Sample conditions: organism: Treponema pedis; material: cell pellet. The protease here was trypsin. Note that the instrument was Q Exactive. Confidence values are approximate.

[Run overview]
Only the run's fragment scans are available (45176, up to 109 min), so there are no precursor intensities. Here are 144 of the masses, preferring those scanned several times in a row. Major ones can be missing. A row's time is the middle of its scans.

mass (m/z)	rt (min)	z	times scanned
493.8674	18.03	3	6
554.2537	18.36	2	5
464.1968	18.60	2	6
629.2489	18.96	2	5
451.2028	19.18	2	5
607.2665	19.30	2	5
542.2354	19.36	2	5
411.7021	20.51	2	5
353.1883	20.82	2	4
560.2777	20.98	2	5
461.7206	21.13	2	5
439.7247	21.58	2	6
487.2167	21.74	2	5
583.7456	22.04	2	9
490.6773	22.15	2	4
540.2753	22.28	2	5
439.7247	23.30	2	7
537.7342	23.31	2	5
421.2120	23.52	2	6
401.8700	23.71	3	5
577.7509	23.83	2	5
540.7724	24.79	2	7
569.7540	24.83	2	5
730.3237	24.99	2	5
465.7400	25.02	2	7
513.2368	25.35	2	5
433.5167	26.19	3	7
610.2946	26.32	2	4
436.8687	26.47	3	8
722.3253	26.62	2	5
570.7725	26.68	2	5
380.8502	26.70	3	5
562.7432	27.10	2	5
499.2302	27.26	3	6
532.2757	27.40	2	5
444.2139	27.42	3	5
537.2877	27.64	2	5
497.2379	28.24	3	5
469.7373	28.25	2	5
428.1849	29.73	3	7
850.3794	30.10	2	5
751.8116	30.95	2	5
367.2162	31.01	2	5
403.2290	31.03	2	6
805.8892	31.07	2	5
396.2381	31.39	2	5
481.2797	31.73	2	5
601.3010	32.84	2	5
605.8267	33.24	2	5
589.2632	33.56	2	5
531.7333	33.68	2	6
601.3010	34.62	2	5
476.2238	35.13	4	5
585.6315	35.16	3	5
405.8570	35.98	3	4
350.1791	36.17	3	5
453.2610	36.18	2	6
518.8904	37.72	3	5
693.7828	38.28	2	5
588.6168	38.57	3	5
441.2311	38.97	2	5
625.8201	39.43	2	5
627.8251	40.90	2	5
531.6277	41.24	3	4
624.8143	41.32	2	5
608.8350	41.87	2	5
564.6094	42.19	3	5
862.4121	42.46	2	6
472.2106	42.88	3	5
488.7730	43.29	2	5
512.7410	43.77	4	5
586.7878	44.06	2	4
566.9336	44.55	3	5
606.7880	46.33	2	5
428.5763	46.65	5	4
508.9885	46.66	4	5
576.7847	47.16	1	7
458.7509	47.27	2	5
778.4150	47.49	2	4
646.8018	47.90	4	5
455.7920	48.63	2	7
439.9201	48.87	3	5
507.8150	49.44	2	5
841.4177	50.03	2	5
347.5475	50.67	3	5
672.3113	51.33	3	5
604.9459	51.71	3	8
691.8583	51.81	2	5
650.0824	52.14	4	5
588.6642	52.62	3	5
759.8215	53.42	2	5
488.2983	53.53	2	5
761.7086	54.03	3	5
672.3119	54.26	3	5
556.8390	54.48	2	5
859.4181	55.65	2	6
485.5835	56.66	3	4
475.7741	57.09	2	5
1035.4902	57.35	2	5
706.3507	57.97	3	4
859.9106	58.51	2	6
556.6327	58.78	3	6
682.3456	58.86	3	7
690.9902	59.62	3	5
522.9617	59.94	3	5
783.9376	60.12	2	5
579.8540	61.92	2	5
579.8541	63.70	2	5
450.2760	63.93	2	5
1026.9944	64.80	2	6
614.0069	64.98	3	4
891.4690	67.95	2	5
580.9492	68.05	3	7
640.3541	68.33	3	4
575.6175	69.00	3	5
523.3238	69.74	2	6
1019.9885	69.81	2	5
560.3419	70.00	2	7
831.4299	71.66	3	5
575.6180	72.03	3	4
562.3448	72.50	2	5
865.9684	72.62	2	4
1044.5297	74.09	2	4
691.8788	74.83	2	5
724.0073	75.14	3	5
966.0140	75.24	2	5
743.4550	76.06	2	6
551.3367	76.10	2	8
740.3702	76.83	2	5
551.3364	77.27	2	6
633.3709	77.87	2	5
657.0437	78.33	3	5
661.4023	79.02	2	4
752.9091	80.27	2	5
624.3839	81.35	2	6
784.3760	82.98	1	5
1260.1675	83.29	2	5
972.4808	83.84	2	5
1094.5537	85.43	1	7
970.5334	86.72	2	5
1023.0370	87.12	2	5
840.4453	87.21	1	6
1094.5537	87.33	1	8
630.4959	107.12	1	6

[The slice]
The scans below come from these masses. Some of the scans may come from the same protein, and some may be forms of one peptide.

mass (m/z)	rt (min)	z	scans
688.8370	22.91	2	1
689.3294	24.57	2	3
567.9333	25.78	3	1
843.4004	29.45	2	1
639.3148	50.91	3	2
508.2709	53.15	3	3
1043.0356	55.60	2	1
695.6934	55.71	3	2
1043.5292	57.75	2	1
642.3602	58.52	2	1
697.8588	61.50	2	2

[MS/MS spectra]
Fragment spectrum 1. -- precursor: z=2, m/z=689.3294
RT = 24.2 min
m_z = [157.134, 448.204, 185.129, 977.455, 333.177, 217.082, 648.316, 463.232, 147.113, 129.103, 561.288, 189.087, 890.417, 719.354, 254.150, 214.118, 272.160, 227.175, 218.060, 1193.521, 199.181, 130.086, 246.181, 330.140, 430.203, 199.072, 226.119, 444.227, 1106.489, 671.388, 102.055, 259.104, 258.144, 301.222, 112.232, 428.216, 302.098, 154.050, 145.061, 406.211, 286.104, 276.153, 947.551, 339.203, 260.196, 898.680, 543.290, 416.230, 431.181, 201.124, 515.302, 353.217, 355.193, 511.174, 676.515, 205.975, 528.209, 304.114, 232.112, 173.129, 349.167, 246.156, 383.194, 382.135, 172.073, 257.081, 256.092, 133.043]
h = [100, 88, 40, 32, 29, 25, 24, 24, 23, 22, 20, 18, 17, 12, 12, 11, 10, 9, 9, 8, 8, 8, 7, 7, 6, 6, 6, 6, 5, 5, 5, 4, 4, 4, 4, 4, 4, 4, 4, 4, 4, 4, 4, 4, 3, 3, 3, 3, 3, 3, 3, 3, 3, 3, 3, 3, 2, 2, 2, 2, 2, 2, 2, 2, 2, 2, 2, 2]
Ranking:
  ALSESGNASIN[Deamidated]GEK (confidence 99%)
From: Uncharacterized protein (TPE_2797, S6A9B2, Treponema pedis)
Annotation:
* 102.055 = imm. E
* 129.103 = y1-H2O
* 130.086 = y1-NH3
* 145.061 = int SG
* 147.113 = y1
* 157.134 = a2
* 172.073 = int GN
* 173.129 = int LS-CO
* 185.129 = b2
* 189.087 = int SE-CO
* 199.072 = int SE-H2O
* 201.124 = int LS
* 217.082 = int SE
* 254.150 = b3-H2O
* 258.144 = y2-H2O
* 259.104 = int SGN
* 272.160 = b3
* 276.153 = y2
* 286.104 = int SES-H2O
* 302.098 = int N[Deamidated]GE
* 304.114 = int SES
* 330.140 = int SGNA
* 333.177 = y3
* 383.194 = b4-H2O
* 431.181 = y4-NH3
* 448.204 = y4
* 561.288 = y5
* 648.316 = y6
* 719.354 = y7
* 890.417 = y9
* 977.455 = y10
* 1106.489 = y11
* 1193.521 = y12

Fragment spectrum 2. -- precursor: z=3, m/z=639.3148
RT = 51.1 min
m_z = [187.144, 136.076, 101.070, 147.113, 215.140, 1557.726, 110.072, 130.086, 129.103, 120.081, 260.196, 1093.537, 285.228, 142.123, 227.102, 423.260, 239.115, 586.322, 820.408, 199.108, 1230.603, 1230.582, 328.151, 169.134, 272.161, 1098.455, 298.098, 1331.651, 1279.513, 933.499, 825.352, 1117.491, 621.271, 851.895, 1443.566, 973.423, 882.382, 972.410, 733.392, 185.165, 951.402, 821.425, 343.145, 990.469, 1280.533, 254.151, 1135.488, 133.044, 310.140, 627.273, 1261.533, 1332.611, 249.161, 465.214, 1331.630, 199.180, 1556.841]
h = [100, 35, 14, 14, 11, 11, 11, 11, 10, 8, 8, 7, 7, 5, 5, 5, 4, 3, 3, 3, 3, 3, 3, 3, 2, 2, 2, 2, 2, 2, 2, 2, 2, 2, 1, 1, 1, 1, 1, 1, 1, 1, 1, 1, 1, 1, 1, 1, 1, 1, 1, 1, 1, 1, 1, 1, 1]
Ranking:
  TLGSPETHC[Carbamidomethyl]LSFYYLK (confidence 99%)
From: Uncharacterized protein (TPE_2797, S6A9B2, Treponema pedis)
Annotation:
* 110.072 = imm. H
* 120.081 = imm. F
* 129.103 = y1-H2O
* 130.086 = y1-NH3
* 133.044 = imm. C(cam)
* 136.076 = imm. Y
* 147.113 = y1
* 187.144 = a2
* 199.108 = int PE-CO
* 215.140 = b2
* 227.102 = int PE
* 239.115 = int TH
* 254.151 = b3-H2O
* 260.196 = y2
* 272.161 = b3
* 298.098 = int HC[Carbamidomethyl]
* 310.140 = int PET-H2O
* 328.151 = int PET
* 423.260 = y3
* 586.322 = y4
* 733.392 = y5
* 933.499 = y7
* 1093.537 = y8
* 1230.603 = y9
* 1331.651 = y10
* 1557.726 = y12

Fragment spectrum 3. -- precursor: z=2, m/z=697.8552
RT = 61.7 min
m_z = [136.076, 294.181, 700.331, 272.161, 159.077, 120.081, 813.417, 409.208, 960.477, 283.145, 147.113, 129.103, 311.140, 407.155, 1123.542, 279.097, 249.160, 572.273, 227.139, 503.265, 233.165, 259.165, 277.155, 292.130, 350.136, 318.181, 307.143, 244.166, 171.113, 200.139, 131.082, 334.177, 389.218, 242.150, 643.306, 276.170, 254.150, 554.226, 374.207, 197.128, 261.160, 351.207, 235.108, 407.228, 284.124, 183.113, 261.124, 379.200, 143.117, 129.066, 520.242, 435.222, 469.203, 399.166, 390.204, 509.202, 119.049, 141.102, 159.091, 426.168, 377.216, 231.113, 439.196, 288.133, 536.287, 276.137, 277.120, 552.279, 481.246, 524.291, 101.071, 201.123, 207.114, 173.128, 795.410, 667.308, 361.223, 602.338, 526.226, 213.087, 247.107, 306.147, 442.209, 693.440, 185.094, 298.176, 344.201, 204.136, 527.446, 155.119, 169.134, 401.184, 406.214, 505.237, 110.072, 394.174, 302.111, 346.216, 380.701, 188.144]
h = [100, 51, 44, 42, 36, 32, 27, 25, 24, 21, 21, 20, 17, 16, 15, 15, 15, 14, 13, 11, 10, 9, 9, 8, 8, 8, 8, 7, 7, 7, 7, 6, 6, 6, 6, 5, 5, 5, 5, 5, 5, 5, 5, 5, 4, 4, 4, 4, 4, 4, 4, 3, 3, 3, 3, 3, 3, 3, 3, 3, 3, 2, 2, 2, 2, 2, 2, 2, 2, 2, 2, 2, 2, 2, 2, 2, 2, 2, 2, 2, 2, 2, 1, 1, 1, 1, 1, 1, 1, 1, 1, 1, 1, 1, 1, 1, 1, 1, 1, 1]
Ranking:
  TGLYFIGAYDFK (confidence 99%)
From: Uncharacterized protein (TPE_2797, S6A9B2, Treponema pedis)
Annotation:
* 101.071 = int GA-CO
* 120.081 = imm. F
* 129.066 = int GA
* 129.103 = y1-H2O
* 131.082 = a2
* 136.076 = imm. Y
* 143.117 = int GL-CO
* 147.113 = y1
* 159.077 = b2
* 171.113 = int GL
* 207.114 = int AY-CO
* 233.165 = int FI-CO
* 235.108 = int AY
* 242.150 = int IGA
* 244.166 = a3
* 254.150 = b3-H2O
* 261.160 = int FI
* 272.161 = b3
* 276.170 = y2-H2O
* 277.155 = y2-NH3
* 279.097 = int YD
* 283.145 = int YF-CO
* 292.130 = int GAY
* 294.181 = y2
* 311.140 = int YF
* 318.181 = int FIG
* 334.177 = int GLY
* 350.136 = int AYD
* 389.218 = int FIGA
* 407.155 = int GAYD
* 407.228 = a4
* 409.208 = y3
* 426.168 = int YDF
* 435.222 = b4
* 481.246 = int GLYF
* 572.273 = y4
* 643.306 = y5
* 700.331 = y6
* 795.410 = y7-H2O
* 813.417 = y7
* 960.477 = y8
* 1123.542 = y9

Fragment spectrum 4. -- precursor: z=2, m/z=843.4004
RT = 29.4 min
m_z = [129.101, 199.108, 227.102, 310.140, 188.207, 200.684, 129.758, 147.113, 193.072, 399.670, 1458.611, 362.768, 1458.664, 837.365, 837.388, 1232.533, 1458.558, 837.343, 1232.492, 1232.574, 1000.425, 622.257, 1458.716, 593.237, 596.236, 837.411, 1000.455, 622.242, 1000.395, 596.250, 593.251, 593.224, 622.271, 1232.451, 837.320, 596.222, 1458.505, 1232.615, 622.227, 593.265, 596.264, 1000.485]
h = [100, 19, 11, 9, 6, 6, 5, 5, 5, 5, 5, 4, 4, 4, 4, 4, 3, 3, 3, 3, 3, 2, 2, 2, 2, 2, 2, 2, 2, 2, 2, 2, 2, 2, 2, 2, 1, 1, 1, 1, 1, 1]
Ranking:
  VKPETMYIQC[Carbamidomethyl]DSSK (confidence 90%)
From: Uncharacterized protein (TPE_2797, S6A9B2, Treponema pedis)
Annotation:
* 129.101 = y1-H2O
* 147.113 = y1
* 596.236 = y5
* 837.388 = y7
* 1000.455 = y8
* 1232.533 = y10
* 1232.574 = b10-H2O
* 1458.611 = y12

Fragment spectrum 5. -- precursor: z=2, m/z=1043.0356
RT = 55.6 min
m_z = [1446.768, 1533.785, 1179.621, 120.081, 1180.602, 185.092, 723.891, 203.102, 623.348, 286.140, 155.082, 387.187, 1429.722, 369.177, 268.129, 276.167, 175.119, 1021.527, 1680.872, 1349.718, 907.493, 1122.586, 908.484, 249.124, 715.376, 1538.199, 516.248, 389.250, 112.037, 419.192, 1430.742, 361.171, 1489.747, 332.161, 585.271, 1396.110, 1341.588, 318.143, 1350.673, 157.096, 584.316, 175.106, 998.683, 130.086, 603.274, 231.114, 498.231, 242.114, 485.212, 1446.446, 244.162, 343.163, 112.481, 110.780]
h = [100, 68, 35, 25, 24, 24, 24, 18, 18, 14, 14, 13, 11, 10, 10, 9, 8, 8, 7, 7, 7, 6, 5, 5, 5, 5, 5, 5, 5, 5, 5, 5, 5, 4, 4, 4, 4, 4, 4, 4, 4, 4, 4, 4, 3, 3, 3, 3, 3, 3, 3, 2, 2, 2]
Ranking:
  TTTTFSPGLGTNGNISFITR (confidence 99%)
From: Uncharacterized protein (TPE_2797, S6A9B2, Treponema pedis)
Annotation:
* 120.081 = imm. F
* 155.082 = int PG
* 175.106 = a2
* 175.119 = y1
* 185.092 = b2-H2O
* 203.102 = b2
* 231.114 = int TF-H2O
* 242.114 = int SPG
* 249.124 = int TF
* 276.167 = y2
* 286.140 = b3-H2O
* 332.161 = int FSP
* 387.187 = b4-H2O
* 389.250 = y3
* 623.348 = y5
* 715.376 = y14-NH3^2+
* 723.891 = y14^2+
* 907.493 = y8
* 1021.527 = y9
* 1122.586 = y10
* 1179.621 = y11
* 1349.718 = y13
* 1429.722 = y14-NH3
* 1446.768 = y14
* 1533.785 = y15
* 1680.872 = y16

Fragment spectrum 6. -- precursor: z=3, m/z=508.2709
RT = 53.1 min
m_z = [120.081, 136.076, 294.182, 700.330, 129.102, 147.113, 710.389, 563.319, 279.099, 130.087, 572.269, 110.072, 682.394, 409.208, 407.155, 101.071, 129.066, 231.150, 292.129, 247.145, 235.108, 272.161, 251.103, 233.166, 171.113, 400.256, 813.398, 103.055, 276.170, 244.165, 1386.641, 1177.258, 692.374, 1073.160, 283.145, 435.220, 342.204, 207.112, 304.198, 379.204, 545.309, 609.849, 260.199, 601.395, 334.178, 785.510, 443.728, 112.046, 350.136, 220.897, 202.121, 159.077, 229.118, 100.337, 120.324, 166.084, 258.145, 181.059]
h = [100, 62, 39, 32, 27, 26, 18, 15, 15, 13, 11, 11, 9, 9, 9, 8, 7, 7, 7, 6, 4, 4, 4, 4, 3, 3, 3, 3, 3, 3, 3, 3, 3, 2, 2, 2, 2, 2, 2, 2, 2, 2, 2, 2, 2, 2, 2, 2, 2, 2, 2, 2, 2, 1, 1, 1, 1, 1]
Compared with scan 3, this peptide measures about 128.10 Da heavier. Recurring here: scan 3's y1, y2, y3, y4 and y6. Moved by the same mass: that scan's b3 to 400.256 (b4 here), b4 to 563.319 (b5 here).
Ranking:
  KTGLYFIGAYDFK (confidence 99%)
From: Uncharacterized protein (TPE_2797, S6A9B2, Treponema pedis)
Annotation:
* 101.071 = int GA-CO
* 120.081 = imm. F
* 129.066 = int GA
* 129.102 = y1-H2O
* 130.087 = y1-NH3
* 136.076 = imm. Y
* 147.113 = y1
* 159.077 = int TG
* 171.113 = int GL
* 207.112 = int AY-CO
* 235.108 = int AY
* 251.103 = int YD-CO
* 272.161 = int TGL
* 276.170 = y2-H2O
* 279.099 = int YD
* 292.129 = int GAY
* 294.182 = y2
* 334.178 = int GLY
* 350.136 = int AYD
* 400.256 = b4
* 407.155 = int GAYD
* 409.208 = y3
* 435.220 = int TGLY
* 545.309 = b5-H2O
* 563.319 = b5
* 572.269 = y4
* 682.394 = a6
* 692.374 = b6-H2O
* 700.330 = y6
* 710.389 = b6

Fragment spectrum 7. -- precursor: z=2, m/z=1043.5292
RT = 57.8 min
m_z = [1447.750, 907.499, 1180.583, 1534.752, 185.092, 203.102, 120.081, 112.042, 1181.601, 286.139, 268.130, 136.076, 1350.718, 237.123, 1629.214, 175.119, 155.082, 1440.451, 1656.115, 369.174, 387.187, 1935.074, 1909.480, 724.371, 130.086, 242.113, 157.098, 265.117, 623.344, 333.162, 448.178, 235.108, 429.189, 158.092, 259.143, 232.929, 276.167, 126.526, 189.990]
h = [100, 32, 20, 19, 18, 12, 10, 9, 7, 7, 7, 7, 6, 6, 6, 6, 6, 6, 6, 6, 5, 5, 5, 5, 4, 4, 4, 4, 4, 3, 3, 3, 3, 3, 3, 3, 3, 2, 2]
Compared with scan 5, this peptide measures about 0.99 Da heavier. Shared peaks include that scan's b2, y1, y2, y5 and y8. Moved by the same mass, divided by the ion's charge: scan 5's y11 to 1180.583, y13 to 1350.718, y14 to 1447.750, y14^2+ to 724.371.
Ranking:
  TTTTFSPGLGTN[Deamidated]GNISFITR (confidence 85%)
From: Uncharacterized protein (TPE_2797, S6A9B2, Treponema pedis)
Annotation:
* 120.081 = imm. F
* 155.082 = int PG
* 158.092 = y1-NH3
* 175.119 = y1
* 185.092 = b2-H2O
* 203.102 = b2
* 235.108 = int FS
* 242.113 = int SPG
* 259.143 = y2-NH3
* 276.167 = y2
* 286.139 = b3-H2O
* 387.187 = b4-H2O
* 623.344 = y5
* 724.371 = y14^2+
* 907.499 = y8
* 1180.583 = y11
* 1350.718 = y13
* 1447.750 = y14

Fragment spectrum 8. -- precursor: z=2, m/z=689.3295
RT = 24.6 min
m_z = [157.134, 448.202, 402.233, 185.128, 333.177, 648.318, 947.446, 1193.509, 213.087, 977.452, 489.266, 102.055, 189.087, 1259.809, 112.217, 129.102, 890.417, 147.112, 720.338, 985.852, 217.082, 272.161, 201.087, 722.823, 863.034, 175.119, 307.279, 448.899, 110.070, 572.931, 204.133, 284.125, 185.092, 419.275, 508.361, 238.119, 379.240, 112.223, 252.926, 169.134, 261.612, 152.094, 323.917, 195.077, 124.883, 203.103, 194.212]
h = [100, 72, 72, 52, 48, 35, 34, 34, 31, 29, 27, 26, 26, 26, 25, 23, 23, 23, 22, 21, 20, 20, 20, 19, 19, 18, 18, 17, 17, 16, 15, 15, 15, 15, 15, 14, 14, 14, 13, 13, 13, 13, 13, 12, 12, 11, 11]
The same precursor as scan 1 and at about the same time. Shared peaks include that scan's b2, b3, y1, y3, y4, y6, y9 and y10.
Ranking:
  ALSESGNASIN[Deamidated]GEK (confidence 99%)
From: Uncharacterized protein (TPE_2797, S6A9B2, Treponema pedis)
Annotation:
* 102.055 = imm. E
* 129.102 = y1-H2O
* 147.112 = y1
* 157.134 = a2
* 185.128 = b2
* 272.161 = b3
* 333.177 = y3
* 448.202 = y4
* 648.318 = y6
* 890.417 = y9
* 977.452 = y10

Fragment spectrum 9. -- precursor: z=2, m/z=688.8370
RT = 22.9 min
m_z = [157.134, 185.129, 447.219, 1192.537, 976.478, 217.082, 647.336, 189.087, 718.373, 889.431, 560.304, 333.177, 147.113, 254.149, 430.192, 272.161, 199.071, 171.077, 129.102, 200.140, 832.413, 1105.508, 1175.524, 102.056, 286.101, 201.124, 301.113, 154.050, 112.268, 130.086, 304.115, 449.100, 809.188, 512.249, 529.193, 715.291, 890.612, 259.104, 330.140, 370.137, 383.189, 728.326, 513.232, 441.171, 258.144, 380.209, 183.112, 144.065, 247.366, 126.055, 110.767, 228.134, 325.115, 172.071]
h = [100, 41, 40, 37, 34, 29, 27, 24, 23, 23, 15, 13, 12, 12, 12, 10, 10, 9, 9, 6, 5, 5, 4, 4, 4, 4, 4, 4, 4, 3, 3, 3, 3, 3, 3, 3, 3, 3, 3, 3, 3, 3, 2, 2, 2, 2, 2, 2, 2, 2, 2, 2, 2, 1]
Relative to scan 1, this peptide measures about 0.98 Da lighter. The peaks in common include that scan's b2, b3, y1 and y3. Shifted by that mass: that scan's y4 to 447.219, y5 to 560.304, y6 to 647.336, y7 to 718.373, y9 to 889.431.
Ranking:
  ALSESGNASINGEK (confidence 99%)
From: Uncharacterized protein (TPE_2797, S6A9B2, Treponema pedis)
Annotation:
* 102.056 = imm. E
* 129.102 = y1-H2O
* 130.086 = y1-NH3
* 147.113 = y1
* 157.134 = a2
* 172.071 = int GN
* 183.112 = int LS-H2O
* 185.129 = b2
* 189.087 = int SE-CO
* 199.071 = int SE-H2O
* 200.140 = int IN-CO
* 201.124 = int LS
* 217.082 = int SE
* 228.134 = int IN
* 254.149 = b3-H2O
* 258.144 = y2-H2O
* 259.104 = int SGN
* 272.161 = b3
* 286.101 = int SES-H2O
* 301.113 = int NGE
* 304.115 = int SES
* 330.140 = int SGNA
* 333.177 = y3
* 383.189 = b4-H2O
* 430.192 = y4-NH3
* 447.219 = y4
* 560.304 = y5
* 647.336 = y6
* 718.373 = y7
* 832.413 = y8
* 889.431 = y9
* 976.478 = y10
* 1105.508 = y11
* 1175.524 = y12-NH3
* 1192.537 = y12

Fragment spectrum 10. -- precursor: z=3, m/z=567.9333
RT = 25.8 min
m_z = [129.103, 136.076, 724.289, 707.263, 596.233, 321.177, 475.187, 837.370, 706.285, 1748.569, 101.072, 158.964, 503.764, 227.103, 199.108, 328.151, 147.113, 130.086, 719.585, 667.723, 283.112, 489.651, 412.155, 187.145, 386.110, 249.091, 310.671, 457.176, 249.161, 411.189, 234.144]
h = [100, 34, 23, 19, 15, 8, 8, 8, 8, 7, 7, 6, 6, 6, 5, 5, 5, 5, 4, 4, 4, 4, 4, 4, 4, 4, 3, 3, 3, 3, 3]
Relative to scan 4, this peptide measures about 15.99 Da heavier. Recurring here: scan 4's y1, y5 and y7.
Ranking:
  VKPETM[Oxidation]YIQC[Carbamidomethyl]DSSK (confidence 90%)
From: Uncharacterized protein (TPE_2797, S6A9B2, Treponema pedis)
Annotation:
* 101.072 = imm. Q
* 129.103 = y1-H2O
* 130.086 = y1-NH3
* 136.076 = imm. Y
* 147.113 = y1
* 234.144 = y2
* 321.177 = y3
* 328.151 = int PET
* 412.155 = int TM[Oxidation]Y
* 475.187 = int PETM[Oxidation]
* 596.233 = y5
* 706.285 = y6-H2O
* 707.263 = y6-NH3
* 724.289 = y6
* 837.370 = y7

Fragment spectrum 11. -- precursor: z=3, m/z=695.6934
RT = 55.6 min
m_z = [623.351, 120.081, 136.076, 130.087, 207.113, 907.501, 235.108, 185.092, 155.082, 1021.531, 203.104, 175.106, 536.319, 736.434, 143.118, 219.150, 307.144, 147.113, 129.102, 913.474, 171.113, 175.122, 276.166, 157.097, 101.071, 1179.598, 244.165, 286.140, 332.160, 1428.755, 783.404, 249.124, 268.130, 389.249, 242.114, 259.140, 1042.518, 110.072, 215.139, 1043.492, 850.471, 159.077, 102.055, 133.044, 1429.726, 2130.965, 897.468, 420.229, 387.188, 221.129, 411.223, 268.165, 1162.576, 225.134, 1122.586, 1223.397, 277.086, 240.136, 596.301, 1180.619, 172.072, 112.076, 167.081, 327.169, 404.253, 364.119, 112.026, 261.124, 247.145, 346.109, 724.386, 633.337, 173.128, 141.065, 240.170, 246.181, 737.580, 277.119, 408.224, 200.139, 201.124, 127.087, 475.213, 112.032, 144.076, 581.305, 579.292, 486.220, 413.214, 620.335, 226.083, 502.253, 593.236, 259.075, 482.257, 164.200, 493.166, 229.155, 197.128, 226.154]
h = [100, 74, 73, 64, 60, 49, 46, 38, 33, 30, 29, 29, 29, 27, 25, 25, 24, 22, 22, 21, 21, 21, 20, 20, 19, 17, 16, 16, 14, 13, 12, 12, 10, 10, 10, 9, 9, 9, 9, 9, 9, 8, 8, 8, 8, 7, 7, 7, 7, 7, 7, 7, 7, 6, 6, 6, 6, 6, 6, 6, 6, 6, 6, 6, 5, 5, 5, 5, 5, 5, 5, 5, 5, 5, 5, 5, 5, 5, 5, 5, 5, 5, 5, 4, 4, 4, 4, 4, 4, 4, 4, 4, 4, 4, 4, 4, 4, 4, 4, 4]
The same neutral mass as scan 5, in a different charge state and at about the same time. The peaks in common include scan 5's y1, y2, y3, y5, y8, y9, y10 and y11.
Ranking:
  TTTTFSPGLGTNGNISFITR (confidence 99%)
From: Uncharacterized protein (TPE_2797, S6A9B2, Treponema pedis)
Annotation:
* 120.081 = imm. F
* 175.106 = a2
* 175.122 = y1
* 185.092 = b2-H2O
* 203.104 = b2
* 242.114 = int SPG
* 259.140 = y2-NH3
* 268.165 = int PGL
* 276.166 = y2
* 286.140 = b3-H2O
* 332.160 = int FSP
* 387.188 = b4-H2O
* 389.249 = y3
* 536.319 = y4
* 581.305 = y11-H2O^2+
* 623.351 = y5
* 736.434 = y6
* 850.471 = y7
* 907.501 = y8
* 1021.531 = y9
* 1122.586 = y10
* 1162.576 = y11-NH3
* 1179.598 = y11
* 1428.755 = y14-H2O
* 1429.726 = y14-NH3
Further peaks fit a co-eluting peptide: AYLEGFLNATYK (2+, m/z 695.36): y1 147.113, b2 235.108, y3 411.223, y4 482.257, y5 596.301, y8 913.474, y9 1042.518

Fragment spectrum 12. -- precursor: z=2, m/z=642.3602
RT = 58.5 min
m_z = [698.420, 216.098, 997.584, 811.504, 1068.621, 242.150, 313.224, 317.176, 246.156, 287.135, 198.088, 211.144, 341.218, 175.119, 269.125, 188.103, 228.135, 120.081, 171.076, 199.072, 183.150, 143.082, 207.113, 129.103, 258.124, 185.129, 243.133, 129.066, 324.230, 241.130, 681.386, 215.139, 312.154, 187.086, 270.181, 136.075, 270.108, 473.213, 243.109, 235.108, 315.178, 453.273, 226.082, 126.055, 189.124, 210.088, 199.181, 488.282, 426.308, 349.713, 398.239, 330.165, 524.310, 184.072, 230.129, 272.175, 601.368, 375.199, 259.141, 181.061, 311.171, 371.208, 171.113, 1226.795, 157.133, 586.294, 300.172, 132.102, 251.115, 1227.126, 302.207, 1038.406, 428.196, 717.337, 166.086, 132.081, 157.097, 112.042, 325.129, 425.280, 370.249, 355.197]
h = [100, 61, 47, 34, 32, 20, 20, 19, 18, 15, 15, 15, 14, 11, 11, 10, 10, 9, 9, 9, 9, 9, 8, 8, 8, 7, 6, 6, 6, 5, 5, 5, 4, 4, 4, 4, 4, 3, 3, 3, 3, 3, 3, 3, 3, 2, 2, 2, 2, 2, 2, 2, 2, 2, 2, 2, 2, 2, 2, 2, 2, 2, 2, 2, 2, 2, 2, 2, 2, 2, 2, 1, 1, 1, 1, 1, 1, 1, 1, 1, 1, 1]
Ranking:
  NTAWLPLIEAR (confidence 99%)
From: Uncharacterized protein (TPE_2797, S6A9B2, Treponema pedis)
Annotation:
* 175.119 = y1
* 183.150 = int LP-CO
* 188.103 = a2
* 198.088 = b2-H2O
* 199.072 = b2-NH3
* 211.144 = int LP
* 215.139 = int IE-CO
* 216.098 = b2
* 230.129 = int AW-CO
* 243.133 = int IE
* 246.156 = y2
* 258.124 = int AW
* 259.141 = a3
* 269.125 = b3-H2O
* 270.108 = b3-NH3
* 272.175 = int WL-CO
* 287.135 = b3
* 300.172 = int WL
* 324.230 = int LPL
* 349.713 = y6^2+
* 371.208 = int AWL
* 375.199 = y3
* 453.273 = int PLIE
* 473.213 = b4
* 488.282 = y4
* 524.310 = int PLIEA
* 586.294 = b5
* 601.368 = y5
* 698.420 = y6
* 811.504 = y7
* 997.584 = y8
* 1068.621 = y9

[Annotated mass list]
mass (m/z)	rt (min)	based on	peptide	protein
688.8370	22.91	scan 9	ALSESGNASINGEK	Uncharacterized protein (S6A9B2)
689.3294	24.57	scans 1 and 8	ALSESGNASIN[Deamidated]GEK	Uncharacterized protein (S6A9B2)
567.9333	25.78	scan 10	VKPETM[Oxidation]YIQC[Carbamidomethyl]DSSK	Uncharacterized protein (S6A9B2)
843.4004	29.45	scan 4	VKPETMYIQC[Carbamidomethyl]DSSK	Uncharacterized protein (S6A9B2)
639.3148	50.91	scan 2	TLGSPETHC[Carbamidomethyl]LSFYYLK	Uncharacterized protein (S6A9B2)
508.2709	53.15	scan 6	KTGLYFIGAYDFK	Uncharacterized protein (S6A9B2)
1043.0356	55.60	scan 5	TTTTFSPGLGTNGNISFITR	Uncharacterized protein (S6A9B2)
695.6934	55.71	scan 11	TTTTFSPGLGTNGNISFITR	Uncharacterized protein (S6A9B2)
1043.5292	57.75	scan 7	TTTTFSPGLGTN[Deamidated]GNISFITR	Uncharacterized protein (S6A9B2)
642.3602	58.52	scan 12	NTAWLPLIEAR	Uncharacterized protein (S6A9B2)
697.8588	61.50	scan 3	TGLYFIGAYDFK	Uncharacterized protein (S6A9B2)

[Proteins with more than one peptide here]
- Scans 1, 2, 3, 4, 5, 6, 7, 8, 9, 10, 11 and 12: 7 peptides of Uncharacterized protein (TPE_2797, S6A9B2, Treponema pedis). These scans cover residues 20-33, 38-67, 107-139 and 172-182 of its 191 residues.